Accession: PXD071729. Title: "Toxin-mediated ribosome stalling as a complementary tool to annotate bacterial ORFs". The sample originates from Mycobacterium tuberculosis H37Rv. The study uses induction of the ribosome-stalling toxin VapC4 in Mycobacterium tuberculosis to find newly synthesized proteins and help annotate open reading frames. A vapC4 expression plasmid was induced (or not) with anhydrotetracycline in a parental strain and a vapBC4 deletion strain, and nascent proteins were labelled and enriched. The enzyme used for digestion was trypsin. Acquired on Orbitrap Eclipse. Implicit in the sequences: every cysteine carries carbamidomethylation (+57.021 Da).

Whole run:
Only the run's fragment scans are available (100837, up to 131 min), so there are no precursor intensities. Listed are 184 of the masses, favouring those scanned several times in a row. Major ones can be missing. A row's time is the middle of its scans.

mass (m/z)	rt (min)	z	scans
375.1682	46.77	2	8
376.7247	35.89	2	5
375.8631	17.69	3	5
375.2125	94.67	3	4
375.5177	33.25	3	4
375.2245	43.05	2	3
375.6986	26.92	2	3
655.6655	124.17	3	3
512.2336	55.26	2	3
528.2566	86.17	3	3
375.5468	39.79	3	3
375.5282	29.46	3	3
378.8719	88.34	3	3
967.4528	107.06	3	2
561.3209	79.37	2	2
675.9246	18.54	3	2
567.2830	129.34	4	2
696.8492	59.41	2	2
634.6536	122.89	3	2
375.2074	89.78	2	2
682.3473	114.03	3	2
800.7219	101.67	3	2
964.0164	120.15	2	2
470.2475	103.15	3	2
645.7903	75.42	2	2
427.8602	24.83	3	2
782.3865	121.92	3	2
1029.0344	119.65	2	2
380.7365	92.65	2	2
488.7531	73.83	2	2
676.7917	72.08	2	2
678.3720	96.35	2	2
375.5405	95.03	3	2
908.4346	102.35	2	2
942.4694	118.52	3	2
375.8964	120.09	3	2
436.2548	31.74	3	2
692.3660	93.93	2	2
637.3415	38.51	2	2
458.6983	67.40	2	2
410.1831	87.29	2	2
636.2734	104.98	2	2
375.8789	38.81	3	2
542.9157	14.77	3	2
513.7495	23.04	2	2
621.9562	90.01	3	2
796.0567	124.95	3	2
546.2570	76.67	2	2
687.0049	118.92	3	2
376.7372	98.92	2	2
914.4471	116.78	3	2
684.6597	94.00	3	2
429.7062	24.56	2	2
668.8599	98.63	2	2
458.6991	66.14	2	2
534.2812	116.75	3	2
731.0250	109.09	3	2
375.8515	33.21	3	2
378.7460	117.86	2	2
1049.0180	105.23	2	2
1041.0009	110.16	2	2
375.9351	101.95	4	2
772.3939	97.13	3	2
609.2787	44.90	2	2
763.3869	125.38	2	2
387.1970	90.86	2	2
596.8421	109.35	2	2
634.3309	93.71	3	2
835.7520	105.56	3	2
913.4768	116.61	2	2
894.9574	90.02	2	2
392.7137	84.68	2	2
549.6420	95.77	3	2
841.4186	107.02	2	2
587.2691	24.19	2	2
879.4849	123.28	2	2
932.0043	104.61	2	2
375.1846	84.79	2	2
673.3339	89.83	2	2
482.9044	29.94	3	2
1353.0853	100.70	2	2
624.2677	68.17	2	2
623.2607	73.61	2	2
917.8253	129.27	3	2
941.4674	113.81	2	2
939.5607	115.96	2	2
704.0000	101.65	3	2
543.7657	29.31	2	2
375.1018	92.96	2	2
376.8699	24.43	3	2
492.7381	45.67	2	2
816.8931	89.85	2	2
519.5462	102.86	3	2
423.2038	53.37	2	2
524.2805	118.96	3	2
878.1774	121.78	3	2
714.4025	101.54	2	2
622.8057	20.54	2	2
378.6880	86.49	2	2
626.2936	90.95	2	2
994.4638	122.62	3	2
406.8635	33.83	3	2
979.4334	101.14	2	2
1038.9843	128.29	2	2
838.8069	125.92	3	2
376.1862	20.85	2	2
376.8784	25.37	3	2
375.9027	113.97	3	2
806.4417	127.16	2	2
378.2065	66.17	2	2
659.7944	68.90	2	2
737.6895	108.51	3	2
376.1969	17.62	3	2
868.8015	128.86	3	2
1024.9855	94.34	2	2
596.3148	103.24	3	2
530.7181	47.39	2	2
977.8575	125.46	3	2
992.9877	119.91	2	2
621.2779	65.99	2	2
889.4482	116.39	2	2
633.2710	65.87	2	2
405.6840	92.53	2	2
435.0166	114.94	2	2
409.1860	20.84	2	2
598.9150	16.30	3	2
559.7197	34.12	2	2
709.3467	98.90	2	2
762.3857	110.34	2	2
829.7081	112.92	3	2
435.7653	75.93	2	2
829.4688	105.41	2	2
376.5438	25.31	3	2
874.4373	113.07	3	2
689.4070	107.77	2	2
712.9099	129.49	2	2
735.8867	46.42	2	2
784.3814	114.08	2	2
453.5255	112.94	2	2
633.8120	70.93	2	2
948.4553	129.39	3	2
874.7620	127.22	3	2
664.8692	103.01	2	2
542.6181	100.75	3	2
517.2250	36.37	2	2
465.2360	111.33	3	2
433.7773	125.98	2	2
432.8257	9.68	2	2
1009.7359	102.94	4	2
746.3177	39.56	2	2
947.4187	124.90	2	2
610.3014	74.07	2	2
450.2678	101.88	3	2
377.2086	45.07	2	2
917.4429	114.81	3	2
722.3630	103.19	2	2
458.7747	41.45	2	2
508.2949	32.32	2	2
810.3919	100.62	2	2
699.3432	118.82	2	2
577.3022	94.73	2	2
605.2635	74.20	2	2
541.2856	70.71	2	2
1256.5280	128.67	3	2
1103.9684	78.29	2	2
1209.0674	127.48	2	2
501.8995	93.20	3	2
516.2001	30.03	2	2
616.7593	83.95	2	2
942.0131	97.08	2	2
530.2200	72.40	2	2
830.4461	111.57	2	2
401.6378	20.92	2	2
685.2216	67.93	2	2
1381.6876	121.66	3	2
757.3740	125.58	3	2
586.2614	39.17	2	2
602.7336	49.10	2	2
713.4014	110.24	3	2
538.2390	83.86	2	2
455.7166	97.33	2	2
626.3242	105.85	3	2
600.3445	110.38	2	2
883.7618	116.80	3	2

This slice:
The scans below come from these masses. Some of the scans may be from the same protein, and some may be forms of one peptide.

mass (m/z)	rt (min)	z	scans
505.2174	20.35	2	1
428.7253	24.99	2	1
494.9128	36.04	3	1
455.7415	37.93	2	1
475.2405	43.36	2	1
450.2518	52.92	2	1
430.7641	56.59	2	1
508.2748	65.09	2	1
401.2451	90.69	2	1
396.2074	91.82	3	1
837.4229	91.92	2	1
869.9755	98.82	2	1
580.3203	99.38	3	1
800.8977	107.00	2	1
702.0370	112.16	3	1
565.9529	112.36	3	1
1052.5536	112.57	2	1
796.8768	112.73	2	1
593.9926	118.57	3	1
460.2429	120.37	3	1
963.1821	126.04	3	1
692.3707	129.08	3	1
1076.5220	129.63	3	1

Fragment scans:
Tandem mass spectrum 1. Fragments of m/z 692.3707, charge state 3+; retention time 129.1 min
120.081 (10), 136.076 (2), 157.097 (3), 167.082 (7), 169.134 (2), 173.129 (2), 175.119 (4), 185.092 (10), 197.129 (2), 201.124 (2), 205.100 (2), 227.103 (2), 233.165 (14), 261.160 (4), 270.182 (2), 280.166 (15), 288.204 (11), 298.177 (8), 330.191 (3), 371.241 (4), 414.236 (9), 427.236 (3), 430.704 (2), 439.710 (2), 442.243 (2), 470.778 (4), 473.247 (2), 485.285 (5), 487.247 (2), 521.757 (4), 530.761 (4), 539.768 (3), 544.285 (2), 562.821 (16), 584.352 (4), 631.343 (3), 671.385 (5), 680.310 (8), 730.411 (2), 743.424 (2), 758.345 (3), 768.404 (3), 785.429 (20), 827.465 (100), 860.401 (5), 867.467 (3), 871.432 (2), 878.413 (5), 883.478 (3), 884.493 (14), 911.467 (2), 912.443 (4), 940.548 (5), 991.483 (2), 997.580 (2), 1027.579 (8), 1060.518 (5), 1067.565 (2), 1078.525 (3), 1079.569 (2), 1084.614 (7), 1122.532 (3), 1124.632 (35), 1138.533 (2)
Suggested sequence: KM[+15.9949]AADFPTISLVNSVNPVR
Confidence: firm
Peak identities: [(120.081, "F immonium"), (175.119, "y1"), (371.241, "y3"), (414.236, "int SLVN"), (430.704, "b8-H2O^2+"), (439.710, "b8^2+"), (485.285, "y4"), (487.247, "b9-H2O^2+"), (530.761, "b10-H2O^2+"), (539.768, "b10^2+"), (584.352, "y5"), (671.385, "y6"), (680.310, "b6"), (768.404, "y7-NH3"), (785.429, "y7"), (860.401, "b8-H2O"), (867.467, "y8-NH3"), (878.413, "b8"), (884.493, "y8"), (997.580, "y9"), (1060.518, "b10-H2O"), (1078.525, "b10"), (1084.614, "y10")]

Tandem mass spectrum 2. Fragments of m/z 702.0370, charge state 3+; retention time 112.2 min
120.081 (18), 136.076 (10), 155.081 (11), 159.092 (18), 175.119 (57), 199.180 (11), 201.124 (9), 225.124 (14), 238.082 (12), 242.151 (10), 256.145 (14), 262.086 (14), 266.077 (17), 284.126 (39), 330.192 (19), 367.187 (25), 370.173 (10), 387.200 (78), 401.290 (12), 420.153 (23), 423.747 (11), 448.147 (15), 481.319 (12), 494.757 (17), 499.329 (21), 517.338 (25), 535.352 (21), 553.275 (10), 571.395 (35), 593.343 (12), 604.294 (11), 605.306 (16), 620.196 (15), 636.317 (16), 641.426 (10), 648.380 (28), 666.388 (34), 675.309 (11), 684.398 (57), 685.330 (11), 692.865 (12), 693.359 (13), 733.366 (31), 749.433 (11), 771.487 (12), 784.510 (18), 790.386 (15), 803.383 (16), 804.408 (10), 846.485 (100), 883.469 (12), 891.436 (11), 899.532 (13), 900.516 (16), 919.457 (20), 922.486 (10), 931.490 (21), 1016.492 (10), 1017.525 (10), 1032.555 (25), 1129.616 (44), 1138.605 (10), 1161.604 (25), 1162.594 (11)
Suggested sequence: [+42.0106]-TVPPTATHQPWPGVIAAYR
Confidence: good
Peak identities: [(136.076, "Y immonium"), (159.092, "W immonium"), (175.119, "y1"), (225.124, "b2-H2O"), (423.747, "y8^2+"), (593.343, "y5"), (605.306, "int PPTATH"), (749.433, "y7"), (804.408, "b15-NH3^2+"), (846.485, "y8"), (922.486, "y17-H2O^2+"), (931.490, "y17^2+"), (1032.555, "y9"), (1129.616, "y10")]

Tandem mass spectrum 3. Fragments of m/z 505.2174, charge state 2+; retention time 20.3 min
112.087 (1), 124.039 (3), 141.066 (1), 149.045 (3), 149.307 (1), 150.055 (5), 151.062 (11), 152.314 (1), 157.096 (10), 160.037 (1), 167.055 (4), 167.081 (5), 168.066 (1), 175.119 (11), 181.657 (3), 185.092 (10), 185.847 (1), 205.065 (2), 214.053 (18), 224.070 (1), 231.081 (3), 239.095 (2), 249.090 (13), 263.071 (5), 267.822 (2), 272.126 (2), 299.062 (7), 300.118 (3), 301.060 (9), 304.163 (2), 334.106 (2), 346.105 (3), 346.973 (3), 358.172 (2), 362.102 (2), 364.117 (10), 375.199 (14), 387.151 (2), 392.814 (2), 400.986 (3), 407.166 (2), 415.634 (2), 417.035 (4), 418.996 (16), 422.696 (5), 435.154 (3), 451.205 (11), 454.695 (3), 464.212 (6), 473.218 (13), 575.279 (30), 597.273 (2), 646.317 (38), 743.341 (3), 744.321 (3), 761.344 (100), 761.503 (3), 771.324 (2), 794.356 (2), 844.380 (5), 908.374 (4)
Suggested sequence: TM[+15.9949]DAAEAER
Confidence: firm
Peak identities: [(112.087, "R-NH3 immonium"), (175.119, "y1"), (185.092, "b2-CH4SO"), (231.081, "b2-H2O"), (249.090, "b2"), (263.071, "int M[+15.9949]D"), (272.126, "int AAE"), (300.118, "b3-CH4SO"), (304.163, "y2"), (334.106, "int M[+15.9949]DA"), (346.105, "b3-H2O"), (358.172, "y3-NH3"), (364.117, "b3"), (375.199, "y3"), (387.151, "int DAAE"), (422.696, "y8-CH4SO^2+"), (435.154, "b4"), (454.695, "y8^2+"), (473.218, "prec-CH4SO^2+"), (575.279, "y5"), (646.317, "y6"), (744.321, "y7-NH3"), (761.344, "y7"), (844.380, "y8-CH4SO"), (908.374, "y8")]

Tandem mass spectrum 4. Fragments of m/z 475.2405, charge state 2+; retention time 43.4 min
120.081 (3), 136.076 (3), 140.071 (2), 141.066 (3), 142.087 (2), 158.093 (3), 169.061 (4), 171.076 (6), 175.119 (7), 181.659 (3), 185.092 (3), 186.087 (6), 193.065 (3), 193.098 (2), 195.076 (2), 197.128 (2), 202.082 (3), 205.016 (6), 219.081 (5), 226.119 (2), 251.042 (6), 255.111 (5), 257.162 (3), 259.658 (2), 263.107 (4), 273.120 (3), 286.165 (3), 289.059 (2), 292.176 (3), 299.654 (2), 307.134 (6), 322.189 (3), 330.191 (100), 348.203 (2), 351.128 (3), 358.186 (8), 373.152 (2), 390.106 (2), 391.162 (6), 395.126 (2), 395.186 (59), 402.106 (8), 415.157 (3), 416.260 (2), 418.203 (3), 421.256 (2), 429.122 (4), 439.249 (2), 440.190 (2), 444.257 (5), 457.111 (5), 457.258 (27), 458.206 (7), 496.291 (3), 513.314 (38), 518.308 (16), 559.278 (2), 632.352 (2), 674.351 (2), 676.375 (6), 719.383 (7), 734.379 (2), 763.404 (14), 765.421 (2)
Suggested sequence: ETSNPVFR
Confidence: good
Peak identities: [(120.081, "F immonium"), (158.093, "y1-NH3"), (175.119, "y1"), (259.658, "y4^2+"), (322.189, "y2"), (421.256, "y3"), (518.308, "y4"), (632.352, "y5"), (719.383, "y6")]
Likely also present: ANSYPQLR, charge 2, m/z 474.75; its peaks: b2 186.087, b3 273.120, y3 416.260, y4 513.314, y5 676.375

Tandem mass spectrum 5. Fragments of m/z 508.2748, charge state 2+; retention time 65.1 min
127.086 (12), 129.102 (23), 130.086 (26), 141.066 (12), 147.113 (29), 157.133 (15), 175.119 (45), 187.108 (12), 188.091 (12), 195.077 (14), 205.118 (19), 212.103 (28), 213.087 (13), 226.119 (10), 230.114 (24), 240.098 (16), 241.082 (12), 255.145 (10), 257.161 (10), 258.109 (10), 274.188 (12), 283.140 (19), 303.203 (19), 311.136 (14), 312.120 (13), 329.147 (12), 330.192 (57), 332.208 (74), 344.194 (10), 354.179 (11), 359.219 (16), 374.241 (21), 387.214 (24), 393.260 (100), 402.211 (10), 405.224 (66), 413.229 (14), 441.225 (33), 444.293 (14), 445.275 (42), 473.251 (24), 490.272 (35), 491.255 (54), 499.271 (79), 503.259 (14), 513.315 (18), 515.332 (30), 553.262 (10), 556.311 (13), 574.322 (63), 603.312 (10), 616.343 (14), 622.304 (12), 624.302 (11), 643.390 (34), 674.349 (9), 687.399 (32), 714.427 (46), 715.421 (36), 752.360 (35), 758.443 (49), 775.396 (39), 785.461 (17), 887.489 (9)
Suggested sequence: QEALEAAGVK
Confidence: firm
Peak identities: [(129.102, "y1-H2O"), (130.086, "y1-NH3"), (147.113, "y1"), (230.114, "a2"), (240.098, "b2-H2O"), (241.082, "b2-NH3"), (258.109, "b2"), (303.203, "y3"), (311.136, "b3-H2O"), (312.120, "b3-NH3"), (329.147, "b3"), (374.241, "y4"), (445.275, "y5"), (499.271, "prec-H2O^2+"), (553.262, "b5-H2O"), (556.311, "y6-H2O"), (574.322, "y6"), (624.302, "b6-H2O"), (687.399, "y7"), (752.360, "b8-H2O"), (758.443, "y8"), (887.489, "y9")]

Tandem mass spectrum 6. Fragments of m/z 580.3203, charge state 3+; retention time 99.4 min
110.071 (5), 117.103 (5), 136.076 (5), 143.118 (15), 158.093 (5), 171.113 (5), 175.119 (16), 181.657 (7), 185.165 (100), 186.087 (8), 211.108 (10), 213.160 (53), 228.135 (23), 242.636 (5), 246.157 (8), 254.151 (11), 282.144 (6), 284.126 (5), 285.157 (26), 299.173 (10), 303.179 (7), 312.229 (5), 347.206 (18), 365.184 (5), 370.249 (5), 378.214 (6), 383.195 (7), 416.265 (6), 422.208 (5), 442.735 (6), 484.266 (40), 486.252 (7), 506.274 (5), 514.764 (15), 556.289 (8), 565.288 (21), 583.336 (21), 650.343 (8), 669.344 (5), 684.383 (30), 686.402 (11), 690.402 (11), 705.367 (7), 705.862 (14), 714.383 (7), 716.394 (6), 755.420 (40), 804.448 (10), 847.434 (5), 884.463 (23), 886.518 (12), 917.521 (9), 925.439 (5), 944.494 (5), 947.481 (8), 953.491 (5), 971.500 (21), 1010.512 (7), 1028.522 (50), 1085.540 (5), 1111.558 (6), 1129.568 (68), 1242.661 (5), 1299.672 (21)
Suggested sequence: VIVQGITGSEATVHTAR
Confidence: firm
Peak identities: [(110.071, "H immonium"), (143.118, "int GI-CO"), (158.093, "y1-NH3"), (171.113, "int GI"), (175.119, "y1"), (185.165, "a2"), (186.087, "int QG"), (213.160, "b2"), (228.135, "int VQ"), (242.636, "y4^2+"), (246.157, "y2"), (285.157, "int VQG"), (299.173, "int QGI"), (312.229, "b3"), (347.206, "y3"), (378.214, "y7^2+"), (442.735, "y8^2+"), (484.266, "y4"), (486.252, "y9^2+"), (514.764, "y10^2+"), (565.288, "y11^2+"), (583.336, "y5"), (650.343, "y13^2+"), (684.383, "y6"), (705.367, "y14-H2O^2+"), (705.862, "y14-NH3^2+"), (755.420, "y7"), (884.463, "y8"), (953.491, "y9-H2O"), (971.500, "y9"), (1010.512, "y10-H2O"), (1028.522, "y10"), (1111.558, "y11-H2O"), (1129.568, "y11"), (1242.661, "y12"), (1299.672, "y13")]

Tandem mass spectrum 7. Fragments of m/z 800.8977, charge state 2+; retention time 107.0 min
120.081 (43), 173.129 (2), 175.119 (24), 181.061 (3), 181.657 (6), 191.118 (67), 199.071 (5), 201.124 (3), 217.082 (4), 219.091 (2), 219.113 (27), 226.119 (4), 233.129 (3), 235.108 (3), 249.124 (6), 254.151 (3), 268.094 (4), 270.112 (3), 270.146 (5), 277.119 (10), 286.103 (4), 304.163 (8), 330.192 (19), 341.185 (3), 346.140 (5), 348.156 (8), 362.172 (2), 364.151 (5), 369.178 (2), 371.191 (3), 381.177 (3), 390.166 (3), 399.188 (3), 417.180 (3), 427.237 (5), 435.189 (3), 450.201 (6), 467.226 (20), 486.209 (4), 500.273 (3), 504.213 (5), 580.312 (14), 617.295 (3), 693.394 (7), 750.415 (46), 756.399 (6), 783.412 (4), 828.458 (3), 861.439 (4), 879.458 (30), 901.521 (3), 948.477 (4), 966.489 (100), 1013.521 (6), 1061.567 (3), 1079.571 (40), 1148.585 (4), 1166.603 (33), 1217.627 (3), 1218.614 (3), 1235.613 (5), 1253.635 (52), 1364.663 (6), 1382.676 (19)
Suggested sequence: AFESSLSEGLLYER
Confidence: firm
Peak identities: [(120.081, "F immonium"), (173.129, "int SL-CO"), (175.119, "y1"), (191.118, "a2"), (199.071, "int ES-H2O"), (201.124, "int SL"), (217.082, "int ES"), (219.113, "b2"), (249.124, "int FE-CO"), (277.119, "int FE"), (304.163, "y2"), (346.140, "int FES-H2O"), (348.156, "b3"), (364.151, "int FES"), (417.180, "b4-H2O"), (435.189, "b4"), (450.201, "y3-NH3"), (467.226, "y3"), (504.213, "b5-H2O"), (580.312, "y4"), (617.295, "b6-H2O"), (693.394, "y5"), (750.415, "y6"), (861.439, "y7-H2O"), (879.458, "y7"), (948.477, "y8-H2O"), (966.489, "y8"), (1061.567, "y9-H2O"), (1079.571, "y9"), (1148.585, "y10-H2O"), (1166.603, "y10"), (1253.635, "y11"), (1364.663, "y12-H2O"), (1382.676, "y12")]

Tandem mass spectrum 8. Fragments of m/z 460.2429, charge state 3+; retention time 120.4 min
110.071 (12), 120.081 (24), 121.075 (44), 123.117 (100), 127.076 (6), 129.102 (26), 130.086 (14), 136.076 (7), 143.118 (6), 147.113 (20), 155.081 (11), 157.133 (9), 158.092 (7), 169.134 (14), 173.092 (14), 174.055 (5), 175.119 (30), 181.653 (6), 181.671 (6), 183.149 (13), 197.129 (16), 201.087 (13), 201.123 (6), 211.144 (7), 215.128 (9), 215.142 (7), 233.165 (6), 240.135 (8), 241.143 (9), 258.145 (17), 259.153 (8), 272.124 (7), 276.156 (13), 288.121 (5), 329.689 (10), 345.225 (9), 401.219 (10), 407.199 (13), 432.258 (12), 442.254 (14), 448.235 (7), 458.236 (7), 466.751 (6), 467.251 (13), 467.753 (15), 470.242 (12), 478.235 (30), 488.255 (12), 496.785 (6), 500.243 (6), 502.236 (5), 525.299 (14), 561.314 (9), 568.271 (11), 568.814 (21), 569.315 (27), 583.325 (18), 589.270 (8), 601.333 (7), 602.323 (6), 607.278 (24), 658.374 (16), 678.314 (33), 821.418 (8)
Suggested sequence: LPVFGSVAEAMEK as its M+1 isotope
Confidence: firm
Peak identities: [(120.081, "F immonium"), (129.102, "y1-H2O"), (130.086, "y1-NH3"), (147.113, "y1"), (183.149, "a2"), (211.144, "b2"), (258.145, "y2-H2O"), (272.124, "int AEA"), (276.156, "y2"), (401.219, "int PVFG"), (407.199, "y3"), (478.235, "y4"), (488.255, "int PVFGS"), (583.325, "b6-H2O"), (589.270, "y5-H2O"), (601.333, "b6"), (607.278, "y5"), (678.314, "y6")]

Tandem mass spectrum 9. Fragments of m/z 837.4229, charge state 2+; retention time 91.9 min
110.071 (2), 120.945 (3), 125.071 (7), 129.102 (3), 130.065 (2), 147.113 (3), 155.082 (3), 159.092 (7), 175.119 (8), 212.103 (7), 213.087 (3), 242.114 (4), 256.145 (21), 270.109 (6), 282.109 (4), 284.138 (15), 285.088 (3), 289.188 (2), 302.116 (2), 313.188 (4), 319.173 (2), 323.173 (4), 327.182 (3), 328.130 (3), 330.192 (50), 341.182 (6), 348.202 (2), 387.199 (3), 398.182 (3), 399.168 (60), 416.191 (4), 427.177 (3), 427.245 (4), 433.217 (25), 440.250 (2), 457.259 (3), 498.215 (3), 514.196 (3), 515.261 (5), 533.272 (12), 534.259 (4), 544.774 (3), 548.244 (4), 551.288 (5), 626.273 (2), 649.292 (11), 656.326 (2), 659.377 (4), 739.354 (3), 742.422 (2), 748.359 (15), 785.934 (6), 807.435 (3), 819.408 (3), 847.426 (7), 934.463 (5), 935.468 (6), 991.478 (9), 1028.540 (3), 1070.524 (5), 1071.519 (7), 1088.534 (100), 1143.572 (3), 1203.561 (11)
Suggested sequence: TMGHAGAIVSGSSGTAAAK
Confidence: good
Peak identities: [(110.071, "H immonium"), (129.102, "y1-H2O"), (147.113, "y1"), (289.188, "y3"), (427.177, "b4"), (498.215, "b5"), (626.273, "b7"), (739.354, "b8")]
Likely also present: ADPWDPGSVVTDNSGR, charge 2, m/z 836.88; its peaks: y1 175.119, y3 319.173, y4 433.217, y5 548.244, y6 649.292, y7 748.359, y8 847.426, y9 934.463, y10 991.478, y11 1088.534, y12 1203.561

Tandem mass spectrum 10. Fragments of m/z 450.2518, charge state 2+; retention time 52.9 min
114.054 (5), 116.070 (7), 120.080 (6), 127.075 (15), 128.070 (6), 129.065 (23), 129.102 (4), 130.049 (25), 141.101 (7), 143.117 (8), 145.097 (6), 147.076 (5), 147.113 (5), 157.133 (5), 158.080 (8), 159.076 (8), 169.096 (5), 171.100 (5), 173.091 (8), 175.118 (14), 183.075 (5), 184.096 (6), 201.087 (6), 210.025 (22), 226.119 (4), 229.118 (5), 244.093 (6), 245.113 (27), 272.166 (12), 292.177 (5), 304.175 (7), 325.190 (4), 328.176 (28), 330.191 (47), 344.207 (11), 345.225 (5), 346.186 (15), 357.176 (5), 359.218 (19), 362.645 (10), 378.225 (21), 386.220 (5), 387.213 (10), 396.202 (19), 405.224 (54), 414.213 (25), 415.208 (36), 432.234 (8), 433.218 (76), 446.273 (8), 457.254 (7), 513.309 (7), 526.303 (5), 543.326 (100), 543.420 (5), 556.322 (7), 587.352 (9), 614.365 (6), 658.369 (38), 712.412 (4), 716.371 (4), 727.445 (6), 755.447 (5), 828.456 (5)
Suggested sequence: AGIDPTGLR
Confidence: firm
Peak identities: [(129.065, "b2"), (175.118, "y1"), (272.166, "y5^2+"), (345.225, "y3"), (357.176, "b4"), (386.220, "y7^2+"), (446.273, "y4"), (526.303, "y5-NH3"), (543.326, "y5"), (828.456, "y8")]

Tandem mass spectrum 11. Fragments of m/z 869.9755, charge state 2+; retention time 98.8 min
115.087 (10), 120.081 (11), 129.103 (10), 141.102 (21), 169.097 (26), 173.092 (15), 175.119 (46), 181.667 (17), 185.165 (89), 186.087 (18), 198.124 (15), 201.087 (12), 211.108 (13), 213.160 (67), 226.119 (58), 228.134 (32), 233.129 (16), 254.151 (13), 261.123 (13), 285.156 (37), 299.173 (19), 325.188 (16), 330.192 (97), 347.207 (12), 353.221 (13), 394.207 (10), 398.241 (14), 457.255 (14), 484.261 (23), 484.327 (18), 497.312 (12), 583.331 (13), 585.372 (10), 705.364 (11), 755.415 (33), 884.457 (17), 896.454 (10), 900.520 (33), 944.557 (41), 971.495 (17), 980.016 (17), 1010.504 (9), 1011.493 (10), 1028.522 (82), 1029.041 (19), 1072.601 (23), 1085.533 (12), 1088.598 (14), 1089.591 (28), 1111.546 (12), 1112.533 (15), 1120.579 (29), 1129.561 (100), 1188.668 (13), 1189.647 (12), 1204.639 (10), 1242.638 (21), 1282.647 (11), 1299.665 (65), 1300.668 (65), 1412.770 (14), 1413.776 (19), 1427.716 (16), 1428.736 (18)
Same neutral mass as scan 6, at another charge. Recurring here: that scan's y5, y7, y8, y9, y10, y11, y12 and y13.
Suggested sequence: VIVQGITGSEATVHTAR
Confidence: firm
Peak identities: [(173.092, "int AT"), (175.119, "y1"), (185.165, "a2"), (186.087, "int QG"), (201.087, "int EA"), (213.160, "b2"), (228.134, "int VQ"), (285.156, "int VQG"), (299.173, "int QGI"), (347.207, "y3"), (398.241, "int IVQG"), (484.261, "y4"), (497.312, "b5"), (583.331, "y5"), (705.364, "y14-H2O^2+"), (755.415, "y7"), (884.457, "y8"), (971.495, "y9"), (1010.504, "y10-H2O"), (1011.493, "y10-NH3"), (1028.522, "y10"), (1111.546, "y11-H2O"), (1112.533, "y11-NH3"), (1129.561, "y11"), (1242.638, "y12"), (1282.647, "y13-NH3"), (1299.665, "y13"), (1300.668, "y13 isotope"), (1427.716, "y14")]

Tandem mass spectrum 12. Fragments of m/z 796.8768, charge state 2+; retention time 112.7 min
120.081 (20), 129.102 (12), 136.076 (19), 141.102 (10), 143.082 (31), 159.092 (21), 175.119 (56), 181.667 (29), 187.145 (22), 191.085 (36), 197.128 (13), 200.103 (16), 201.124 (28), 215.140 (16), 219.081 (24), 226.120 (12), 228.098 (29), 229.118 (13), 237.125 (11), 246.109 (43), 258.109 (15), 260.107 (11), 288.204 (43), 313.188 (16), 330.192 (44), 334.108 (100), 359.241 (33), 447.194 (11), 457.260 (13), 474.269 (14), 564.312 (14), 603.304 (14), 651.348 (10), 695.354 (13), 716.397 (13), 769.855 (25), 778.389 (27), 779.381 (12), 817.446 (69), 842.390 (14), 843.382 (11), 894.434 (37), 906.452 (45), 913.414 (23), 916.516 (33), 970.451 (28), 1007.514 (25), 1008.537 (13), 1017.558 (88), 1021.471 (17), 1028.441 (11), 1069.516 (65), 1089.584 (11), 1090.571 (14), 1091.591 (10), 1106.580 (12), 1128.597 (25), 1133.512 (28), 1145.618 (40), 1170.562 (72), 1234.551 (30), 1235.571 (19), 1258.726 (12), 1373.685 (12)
Suggested sequence: SGTLTYQM[+15.9949]MFELR
Confidence: firm
Peak identities: [(120.081, "F immonium"), (136.076, "Y immonium"), (175.119, "y1"), (228.098, "b3-H2O"), (246.109, "b3"), (288.204, "y2"), (564.312, "y4"), (695.354, "y5"), (778.389, "y6-CH4SO"), (842.390, "y6"), (906.452, "y7-CH4SO"), (970.451, "y7"), (1069.516, "y8-CH4SO"), (1133.512, "y8"), (1170.562, "y9-CH4SO"), (1234.551, "y9")]

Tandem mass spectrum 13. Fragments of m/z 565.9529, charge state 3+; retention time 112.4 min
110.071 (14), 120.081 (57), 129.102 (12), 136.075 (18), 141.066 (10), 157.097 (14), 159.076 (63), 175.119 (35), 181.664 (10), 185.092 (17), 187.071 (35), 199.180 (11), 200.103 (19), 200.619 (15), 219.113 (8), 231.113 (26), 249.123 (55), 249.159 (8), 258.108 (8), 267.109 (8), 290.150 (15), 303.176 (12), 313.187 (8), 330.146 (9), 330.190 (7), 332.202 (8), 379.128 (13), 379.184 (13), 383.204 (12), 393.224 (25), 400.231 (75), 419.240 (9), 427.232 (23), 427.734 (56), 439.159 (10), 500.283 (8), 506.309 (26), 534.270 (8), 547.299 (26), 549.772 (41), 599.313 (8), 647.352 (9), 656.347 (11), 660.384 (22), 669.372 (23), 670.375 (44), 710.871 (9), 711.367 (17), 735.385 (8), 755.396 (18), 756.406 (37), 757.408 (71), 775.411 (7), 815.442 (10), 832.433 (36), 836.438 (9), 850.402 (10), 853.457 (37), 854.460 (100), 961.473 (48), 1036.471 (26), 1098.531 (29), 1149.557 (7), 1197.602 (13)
Suggested sequence: DAAQIVHEGDIFPGAR
Confidence: firm
Peak identities: [(110.071, "H immonium"), (120.081, "F immonium"), (159.076, "a2"), (175.119, "y1"), (187.071, "b2"), (200.103, "int AQ"), (200.619, "y4^2+"), (258.108, "b3"), (267.109, "int HE"), (303.176, "y3"), (313.187, "int AQI"), (383.204, "y4-NH3"), (400.231, "y4"), (439.159, "int HEGD"), (547.299, "y5"), (549.772, "y10^2+"), (599.313, "y11^2+"), (660.384, "y6"), (710.871, "y13-H2O^2+"), (711.367, "y13-NH3^2+"), (735.385, "b7"), (755.396, "y14^2+"), (757.408, "y7-H2O"), (775.411, "y7"), (832.433, "y8"), (961.473, "y9"), (1036.471, "b10"), (1098.531, "y10"), (1149.557, "b11"), (1197.602, "y11")]

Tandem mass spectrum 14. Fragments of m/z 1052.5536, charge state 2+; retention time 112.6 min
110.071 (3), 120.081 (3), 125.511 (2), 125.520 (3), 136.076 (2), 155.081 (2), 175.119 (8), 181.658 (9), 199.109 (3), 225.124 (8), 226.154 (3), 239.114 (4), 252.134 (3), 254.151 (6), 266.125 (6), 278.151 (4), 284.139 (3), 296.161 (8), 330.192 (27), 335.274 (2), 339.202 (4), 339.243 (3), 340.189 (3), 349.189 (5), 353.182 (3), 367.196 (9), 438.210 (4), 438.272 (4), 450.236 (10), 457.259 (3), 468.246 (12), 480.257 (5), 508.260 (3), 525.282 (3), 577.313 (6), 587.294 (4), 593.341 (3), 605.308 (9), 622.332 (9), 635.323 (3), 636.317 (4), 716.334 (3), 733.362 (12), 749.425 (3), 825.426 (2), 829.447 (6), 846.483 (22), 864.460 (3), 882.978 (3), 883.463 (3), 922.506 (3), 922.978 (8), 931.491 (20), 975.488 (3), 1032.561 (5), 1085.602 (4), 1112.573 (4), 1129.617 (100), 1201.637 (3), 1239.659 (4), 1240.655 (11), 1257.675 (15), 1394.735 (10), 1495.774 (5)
Same neutral mass as scan 2, at another charge and at about the same time. Shared peaks include that scan's y1, y5, y7, y8, y9, y10 and y17^2+.
Suggested sequence: [+42.0106]-TVPPTATHQPWPGVIAAYR
Confidence: firm
Peak identities: [(110.071, "H immonium"), (136.076, "Y immonium"), (155.081, "int PG"), (175.119, "y1"), (199.109, "int PT"), (225.124, "b2-H2O"), (239.114, "int TH"), (254.151, "int PGV"), (266.125, "int HQ"), (278.151, "int PPT-H2O"), (284.139, "int PW"), (296.161, "int PPT"), (340.189, "b3"), (367.196, "int PPTA"), (438.210, "int ATHQ"), (438.272, "int PGVIA"), (468.246, "int PPTAT"), (480.257, "y4"), (593.341, "y5"), (605.308, "int PPTATH"), (749.425, "y7"), (825.426, "y15-H2O^2+"), (846.483, "y8"), (922.978, "y17-NH3^2+"), (931.491, "y17^2+"), (975.488, "b9"), (1032.561, "y9"), (1129.617, "y10"), (1240.655, "y11-NH3"), (1257.675, "y11"), (1394.735, "y12"), (1495.774, "y13")]

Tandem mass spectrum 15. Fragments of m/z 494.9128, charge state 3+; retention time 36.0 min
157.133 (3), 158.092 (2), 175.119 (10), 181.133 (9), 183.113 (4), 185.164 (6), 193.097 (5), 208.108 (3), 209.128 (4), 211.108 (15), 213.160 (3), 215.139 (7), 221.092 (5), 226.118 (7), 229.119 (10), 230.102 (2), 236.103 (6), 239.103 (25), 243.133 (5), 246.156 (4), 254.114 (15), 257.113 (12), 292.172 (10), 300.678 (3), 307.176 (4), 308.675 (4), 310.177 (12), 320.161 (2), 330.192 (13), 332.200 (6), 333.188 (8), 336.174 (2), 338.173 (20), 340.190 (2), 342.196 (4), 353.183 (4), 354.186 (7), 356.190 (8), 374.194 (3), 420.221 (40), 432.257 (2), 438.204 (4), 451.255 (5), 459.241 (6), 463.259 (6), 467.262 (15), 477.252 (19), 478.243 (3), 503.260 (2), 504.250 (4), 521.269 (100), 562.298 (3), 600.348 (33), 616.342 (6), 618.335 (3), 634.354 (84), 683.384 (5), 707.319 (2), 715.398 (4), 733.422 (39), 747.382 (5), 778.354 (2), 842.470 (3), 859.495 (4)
Suggested sequence: ATATTISQM[+15.9949]SASAAR
Confidence: tentative
Peak identities: [(158.092, "y1-NH3"), (175.119, "y1"), (226.118, "b3-H2O"), (246.156, "y2"), (562.298, "y6")]

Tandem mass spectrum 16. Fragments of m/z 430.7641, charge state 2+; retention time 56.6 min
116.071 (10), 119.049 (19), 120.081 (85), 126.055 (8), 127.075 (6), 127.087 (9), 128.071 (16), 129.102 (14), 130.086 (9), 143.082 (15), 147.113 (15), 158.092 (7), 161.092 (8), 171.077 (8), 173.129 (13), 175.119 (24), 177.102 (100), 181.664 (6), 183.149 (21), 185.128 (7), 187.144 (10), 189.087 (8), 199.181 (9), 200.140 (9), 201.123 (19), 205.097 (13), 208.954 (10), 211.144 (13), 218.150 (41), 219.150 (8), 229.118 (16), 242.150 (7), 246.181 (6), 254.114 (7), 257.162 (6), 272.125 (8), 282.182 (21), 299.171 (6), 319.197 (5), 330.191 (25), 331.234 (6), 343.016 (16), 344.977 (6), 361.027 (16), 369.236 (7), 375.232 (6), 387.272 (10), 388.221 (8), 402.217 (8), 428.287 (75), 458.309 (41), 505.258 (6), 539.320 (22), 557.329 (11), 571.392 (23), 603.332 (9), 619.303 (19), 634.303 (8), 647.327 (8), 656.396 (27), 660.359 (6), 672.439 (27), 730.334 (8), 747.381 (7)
Suggested sequence: STTLAIVR
Confidence: firm
Peak identities: [(158.092, "y1-NH3"), (161.092, "a2"), (171.077, "b2-H2O"), (175.119, "y1"), (189.087, "b2"), (257.162, "y2-NH3"), (272.125, "b3-H2O"), (387.272, "y3"), (458.309, "y4"), (571.392, "y5"), (672.439, "y6")]
Likely also present: GFVEPIAK, charge 2, m/z 430.75; its peaks: y1 147.113, b2 205.097, y2 218.150, y3 331.234, y4 428.287, y5 557.329, y6 656.396

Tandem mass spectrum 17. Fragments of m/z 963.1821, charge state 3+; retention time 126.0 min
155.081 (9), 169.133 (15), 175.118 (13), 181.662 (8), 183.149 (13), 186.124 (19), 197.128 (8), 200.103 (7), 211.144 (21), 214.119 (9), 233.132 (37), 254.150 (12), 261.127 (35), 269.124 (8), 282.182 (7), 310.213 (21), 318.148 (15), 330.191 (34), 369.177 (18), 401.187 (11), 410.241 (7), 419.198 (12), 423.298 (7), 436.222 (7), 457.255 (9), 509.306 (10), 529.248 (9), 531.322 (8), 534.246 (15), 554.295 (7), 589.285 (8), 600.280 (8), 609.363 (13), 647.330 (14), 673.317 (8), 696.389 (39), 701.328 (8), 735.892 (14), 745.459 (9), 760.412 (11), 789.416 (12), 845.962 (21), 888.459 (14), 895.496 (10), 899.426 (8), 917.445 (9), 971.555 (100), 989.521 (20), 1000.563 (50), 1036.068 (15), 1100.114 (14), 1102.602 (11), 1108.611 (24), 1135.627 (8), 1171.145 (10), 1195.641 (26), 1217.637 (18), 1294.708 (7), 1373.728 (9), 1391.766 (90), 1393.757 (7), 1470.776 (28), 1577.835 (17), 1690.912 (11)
Suggested sequence: M[+15.9949]LGTQAAGAAPLVLGEPVSHPETIATAIR
Confidence: firm
Peak identities: [(175.118, "y1"), (183.149, "int PL-CO"), (197.128, "b2-CH4SO"), (200.103, "int QA"), (211.144, "int PL"), (233.132, "a2"), (254.150, "b3-CH4SO"), (261.127, "b2"), (282.182, "int APL"), (310.213, "int PLV"), (318.148, "b3"), (401.187, "b4-H2O"), (419.198, "b4"), (423.298, "int PLVL"), (529.248, "b5-H2O"), (531.322, "y5"), (554.295, "b6-CH4SO"), (600.280, "b6-H2O"), (609.363, "int PLVLGE"), (696.389, "y13^2+"), (745.459, "y7"), (789.416, "y15^2+"), (845.962, "y16^2+"), (895.496, "y17^2+"), (971.555, "y9"), (1000.563, "y19^2+"), (1036.068, "y20^2+"), (1100.114, "y22^2+"), (1108.611, "y10"), (1135.627, "y23^2+"), (1171.145, "y24^2+"), (1195.641, "y11"), (1294.708, "y12"), (1391.766, "y13"), (1577.835, "y15"), (1690.912, "y16")]

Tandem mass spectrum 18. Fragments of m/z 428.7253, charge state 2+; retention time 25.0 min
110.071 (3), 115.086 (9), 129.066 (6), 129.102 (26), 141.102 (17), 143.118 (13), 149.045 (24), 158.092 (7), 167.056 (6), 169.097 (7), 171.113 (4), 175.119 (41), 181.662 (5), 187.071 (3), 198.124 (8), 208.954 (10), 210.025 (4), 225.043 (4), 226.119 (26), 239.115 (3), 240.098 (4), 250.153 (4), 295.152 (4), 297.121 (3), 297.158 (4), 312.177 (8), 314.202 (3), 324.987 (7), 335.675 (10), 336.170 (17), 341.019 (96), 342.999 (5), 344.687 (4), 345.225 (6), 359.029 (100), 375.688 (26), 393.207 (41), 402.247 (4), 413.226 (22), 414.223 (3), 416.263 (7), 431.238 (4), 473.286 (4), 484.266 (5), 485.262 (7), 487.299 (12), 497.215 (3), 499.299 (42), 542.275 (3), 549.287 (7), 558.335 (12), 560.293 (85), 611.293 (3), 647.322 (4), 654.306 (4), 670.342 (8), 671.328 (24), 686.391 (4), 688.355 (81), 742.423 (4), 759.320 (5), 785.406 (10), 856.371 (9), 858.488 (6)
Suggested sequence: APQFTHR
Confidence: firm
Peak identities: [(110.071, "H immonium"), (141.102, "a2"), (158.092, "y1-NH3"), (169.097, "b2"), (175.119, "y1"), (198.124, "int PQ-CO"), (226.119, "int PQ"), (239.115, "int TH"), (295.152, "y2-NH3"), (297.158, "b3"), (312.177, "y2"), (335.675, "y5-H2O^2+"), (336.170, "y5-NH3^2+"), (393.207, "y6^2+"), (413.226, "y3"), (560.293, "y4"), (611.293, "int PQFTH"), (670.342, "y5-H2O"), (671.328, "y5-NH3"), (688.355, "y5"), (785.406, "y6")]

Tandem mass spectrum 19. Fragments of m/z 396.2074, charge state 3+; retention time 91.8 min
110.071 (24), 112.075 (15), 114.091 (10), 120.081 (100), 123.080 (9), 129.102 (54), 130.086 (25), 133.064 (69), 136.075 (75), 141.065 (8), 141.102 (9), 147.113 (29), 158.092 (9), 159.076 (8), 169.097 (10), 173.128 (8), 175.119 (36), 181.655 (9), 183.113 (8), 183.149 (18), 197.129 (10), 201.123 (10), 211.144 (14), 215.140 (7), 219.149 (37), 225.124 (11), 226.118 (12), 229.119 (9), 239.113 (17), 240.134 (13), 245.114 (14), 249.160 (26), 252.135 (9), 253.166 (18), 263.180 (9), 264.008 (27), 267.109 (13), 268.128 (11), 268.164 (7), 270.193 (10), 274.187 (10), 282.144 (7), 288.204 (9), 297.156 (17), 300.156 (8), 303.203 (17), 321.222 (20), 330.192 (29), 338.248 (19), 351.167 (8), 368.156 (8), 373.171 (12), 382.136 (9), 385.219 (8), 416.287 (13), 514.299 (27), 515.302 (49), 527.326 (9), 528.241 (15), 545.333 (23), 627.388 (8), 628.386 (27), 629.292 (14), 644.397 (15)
Suggested sequence: KAGTTVTHEDK
Confidence: good
Peak identities: [(110.071, "H immonium"), (120.081, "b3-H2O^2+"), (129.102, "y1-H2O"), (130.086, "y1-NH3"), (147.113, "y1"), (183.113, "b2-NH3"), (240.134, "b3-NH3"), (245.114, "y2-NH3"), (330.192, "b7^2+"), (368.156, "int THE"), (373.171, "y3-H2O"), (382.136, "int HED"), (528.241, "y4"), (629.292, "y5")]

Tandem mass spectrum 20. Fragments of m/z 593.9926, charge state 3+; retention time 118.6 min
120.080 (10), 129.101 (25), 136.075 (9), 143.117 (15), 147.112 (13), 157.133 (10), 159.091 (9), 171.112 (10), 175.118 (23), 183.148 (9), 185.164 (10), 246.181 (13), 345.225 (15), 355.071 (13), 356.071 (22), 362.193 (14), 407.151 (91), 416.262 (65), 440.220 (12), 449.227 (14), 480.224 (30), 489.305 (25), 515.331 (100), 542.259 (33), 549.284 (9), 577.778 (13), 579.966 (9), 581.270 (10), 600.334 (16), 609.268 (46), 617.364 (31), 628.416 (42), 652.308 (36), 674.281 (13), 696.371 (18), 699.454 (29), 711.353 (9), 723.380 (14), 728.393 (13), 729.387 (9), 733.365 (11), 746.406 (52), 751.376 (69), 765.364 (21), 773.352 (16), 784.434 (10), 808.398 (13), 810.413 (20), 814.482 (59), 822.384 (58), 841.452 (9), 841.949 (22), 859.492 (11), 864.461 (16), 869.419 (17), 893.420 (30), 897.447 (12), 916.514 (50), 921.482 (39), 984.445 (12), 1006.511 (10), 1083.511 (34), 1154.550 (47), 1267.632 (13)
Suggested sequence: GSIAHDAVIGLEQGSVVK
Confidence: firm
Peak identities: [(129.101, "y1-H2O"), (147.112, "y1"), (246.181, "y2"), (489.305, "y5"), (581.270, "b6"), (600.334, "y6-NH3"), (617.364, "y6"), (652.308, "b7"), (723.380, "a8"), (728.393, "y7-H2O"), (729.387, "y7-NH3"), (733.365, "b8-H2O"), (746.406, "y7"), (751.376, "b8"), (859.492, "y8"), (864.461, "b9"), (916.514, "y9"), (921.482, "b10")]
Likely also present: VDDRPINSADALVAAVR, charge 3, m/z 594.66; its peaks: y1 175.118, y3 345.225, y4 416.262, y5 515.331, y6 628.416, b6 696.371, y7 699.454, b7 810.413, y8 814.482, b8 897.447, b10 1083.511, b11 1154.550, b12 1267.632

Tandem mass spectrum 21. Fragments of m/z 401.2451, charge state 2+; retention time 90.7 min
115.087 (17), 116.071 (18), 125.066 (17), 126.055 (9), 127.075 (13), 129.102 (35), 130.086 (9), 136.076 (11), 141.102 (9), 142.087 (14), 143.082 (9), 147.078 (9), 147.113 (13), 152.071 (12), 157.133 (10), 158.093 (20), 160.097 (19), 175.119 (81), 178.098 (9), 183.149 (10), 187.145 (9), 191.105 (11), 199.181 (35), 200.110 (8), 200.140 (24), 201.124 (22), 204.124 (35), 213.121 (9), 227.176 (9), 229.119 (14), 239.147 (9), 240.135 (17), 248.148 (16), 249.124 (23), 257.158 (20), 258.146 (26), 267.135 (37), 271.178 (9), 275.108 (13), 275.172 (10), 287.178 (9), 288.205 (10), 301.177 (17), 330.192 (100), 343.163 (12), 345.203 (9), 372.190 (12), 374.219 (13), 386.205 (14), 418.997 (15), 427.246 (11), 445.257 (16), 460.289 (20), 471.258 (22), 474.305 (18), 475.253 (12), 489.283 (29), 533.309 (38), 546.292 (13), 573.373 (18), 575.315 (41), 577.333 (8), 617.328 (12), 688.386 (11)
Suggested sequence: IDLTALR
Confidence: good
Peak identities: [(158.093, "y1-NH3"), (175.119, "y1"), (201.124, "a2"), (229.119, "b2"), (271.178, "y2-NH3"), (288.205, "y2"), (460.289, "y4"), (573.373, "y5")]
Likely also present: KQDVLAAAEQK, charge 3, m/z 400.89; its peaks: y1 147.113, y2 275.172, b3 372.190, b4 471.258, y4 475.253, y5 546.292, y6 617.328

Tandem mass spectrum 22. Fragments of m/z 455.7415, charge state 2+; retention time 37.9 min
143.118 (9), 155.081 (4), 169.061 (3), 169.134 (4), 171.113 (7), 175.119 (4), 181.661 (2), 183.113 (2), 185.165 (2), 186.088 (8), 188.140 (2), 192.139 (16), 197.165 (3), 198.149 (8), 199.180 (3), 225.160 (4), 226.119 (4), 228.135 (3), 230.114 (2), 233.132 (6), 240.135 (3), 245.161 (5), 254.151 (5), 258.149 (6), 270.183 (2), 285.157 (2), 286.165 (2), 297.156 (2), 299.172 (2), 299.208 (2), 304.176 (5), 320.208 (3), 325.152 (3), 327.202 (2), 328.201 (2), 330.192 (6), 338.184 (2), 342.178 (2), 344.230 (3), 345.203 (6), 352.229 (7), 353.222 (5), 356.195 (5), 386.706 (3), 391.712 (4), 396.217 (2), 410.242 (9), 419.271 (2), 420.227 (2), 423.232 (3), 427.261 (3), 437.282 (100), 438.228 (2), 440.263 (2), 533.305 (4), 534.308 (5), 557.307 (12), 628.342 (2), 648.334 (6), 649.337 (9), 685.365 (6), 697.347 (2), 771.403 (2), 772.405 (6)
Suggested sequence: GAPGAPGLDR
Confidence: good
Peak identities: [(175.119, "y1"), (226.119, "b3"), (391.712, "y8^2+"), (557.307, "y5"), (628.342, "y6"), (685.365, "y7")]

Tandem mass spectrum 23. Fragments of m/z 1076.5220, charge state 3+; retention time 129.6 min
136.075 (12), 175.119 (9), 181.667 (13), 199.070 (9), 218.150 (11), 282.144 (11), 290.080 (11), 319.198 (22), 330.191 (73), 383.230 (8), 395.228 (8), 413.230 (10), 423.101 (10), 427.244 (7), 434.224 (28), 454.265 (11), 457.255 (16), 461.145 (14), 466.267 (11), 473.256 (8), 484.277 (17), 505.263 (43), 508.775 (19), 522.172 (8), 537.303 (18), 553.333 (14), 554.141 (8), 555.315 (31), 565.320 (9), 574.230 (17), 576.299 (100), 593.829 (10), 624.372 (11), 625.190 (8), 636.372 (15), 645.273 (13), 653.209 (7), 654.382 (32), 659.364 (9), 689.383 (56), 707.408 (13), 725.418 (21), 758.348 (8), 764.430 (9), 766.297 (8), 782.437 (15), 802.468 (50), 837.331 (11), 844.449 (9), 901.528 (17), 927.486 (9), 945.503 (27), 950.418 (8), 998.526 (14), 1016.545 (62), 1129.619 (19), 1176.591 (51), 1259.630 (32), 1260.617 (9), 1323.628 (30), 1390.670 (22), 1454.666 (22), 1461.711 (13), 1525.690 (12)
Suggested sequence: TPTIAAVAGYALGGGCELAMM[+15.9949]CDVLIAADTAK
Confidence: good
Peak identities: [(136.075, "Y immonium"), (218.150, "y2"), (282.144, "b3-H2O"), (290.080, "int CE"), (319.198, "y3"), (383.230, "int PTIA"), (395.228, "b4-H2O"), (423.101, "int M[+15.9949]CD"), (434.224, "y4"), (454.265, "int PTIAA"), (466.267, "b5-H2O"), (484.277, "b5"), (505.263, "y5"), (522.172, "int M[+15.9949]CDV"), (537.303, "b6-H2O"), (553.333, "int PTIAAV"), (554.141, "int MM[+15.9949]CD"), (555.315, "b6"), (576.299, "y6"), (636.372, "b7-H2O"), (654.382, "b7"), (689.383, "y7"), (707.408, "b8-H2O"), (725.418, "b8"), (764.430, "b9-H2O"), (782.437, "b9"), (802.468, "y8"), (901.528, "y9"), (927.486, "b10-H2O"), (945.503, "b10"), (998.526, "b11-H2O"), (1016.545, "b11"), (1129.619, "b12"), (1176.591, "y11"), (1259.630, "y12-CH4SO"), (1323.628, "y12"), (1390.670, "y13-CH4SO"), (1454.666, "y13"), (1461.711, "y14-CH4SO"), (1525.690, "y14")]

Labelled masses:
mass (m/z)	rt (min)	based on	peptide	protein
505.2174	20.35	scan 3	TM[+15.9949]DAAEAER	echA8
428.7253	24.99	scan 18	APQFTHR	echA8
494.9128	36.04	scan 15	ATATTISQM[+15.9949]SASAAR (uncertain)	echA8, if the peptide is right
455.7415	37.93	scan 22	GAPGAPGLDR	pks12
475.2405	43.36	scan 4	ETSNPVFR	Probable conserved transmembrane protein (O53420)
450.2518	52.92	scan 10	AGIDPTGLR	pks12
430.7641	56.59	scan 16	STTLAIVR	dut
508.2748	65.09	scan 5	QEALEAAGVK	sucD
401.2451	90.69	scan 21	IDLTALR	pks12
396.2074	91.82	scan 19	KAGTTVTHEDK	sucD
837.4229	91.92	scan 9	TMGHAGAIVSGSSGTAAAK	sucD
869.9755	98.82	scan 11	VIVQGITGSEATVHTAR	sucD
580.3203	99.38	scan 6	VIVQGITGSEATVHTAR	sucD
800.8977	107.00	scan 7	AFESSLSEGLLYER	echA8
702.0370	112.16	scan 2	[+42.0106]-TVPPTATHQPWPGVIAAYR	thrC
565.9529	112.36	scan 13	DAAQIVHEGDIFPGAR	trmI
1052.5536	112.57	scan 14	[+42.0106]-TVPPTATHQPWPGVIAAYR	thrC
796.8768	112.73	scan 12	SGTLTYQM[+15.9949]MFELR	sucD
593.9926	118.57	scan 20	GSIAHDAVIGLEQGSVVK	trmI
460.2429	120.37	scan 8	LPVFGSVAEAMEK as its M+1 isotope	sucD
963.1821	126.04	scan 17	M[+15.9949]LGTQAAGAAPLVLGEPVSHPETIATAIR	thrC
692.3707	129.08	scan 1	KM[+15.9949]AADFPTISLVNSVNPVR	thrC
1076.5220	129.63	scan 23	TPTIAAVAGYALGGGCELAMM[+15.9949]CDVLIAADTAK	echA8

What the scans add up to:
- Scans 1, 2, 14 and 17: 3 peptides of Threonine synthase (thrC, P9WG59). These scans cover residues 2-20, 151-169 and 223-251 of its 360 residues.
- Scans 3, 7, 18 and 23: 4 peptides of Probable enoyl-CoA hydratase EchA8 (echA8, P9WNN9). These scans cover residues 95-126, 164-172, 214-227 and 251-257 of its 257 residues. Scan 15 may belong here too.
- Scans 5, 6, 8, 9, 11, 12 and 19: 6 peptides of Succinate--CoA ligase [ADP-forming] subunit alpha (sucD, P9WGC7). These scans cover residues 14-30, 46-56, 63-75, 168-180 and 256-284 of its 303 residues.
- Scans 10, 21 and 22: 3 peptides of Mycoketide-CoA synthase (pks12, I6XD69). These scans cover residues 139-147, 608-617 and 1908-1914 of its 4151 residues.
- Scans 13 and 20: 2 peptides of tRNA (adenine(58)-N(1))-methyltransferase TrmI (trmI, P9WFZ1). These scans cover residues 38-55 and 87-102 of its 280 residues.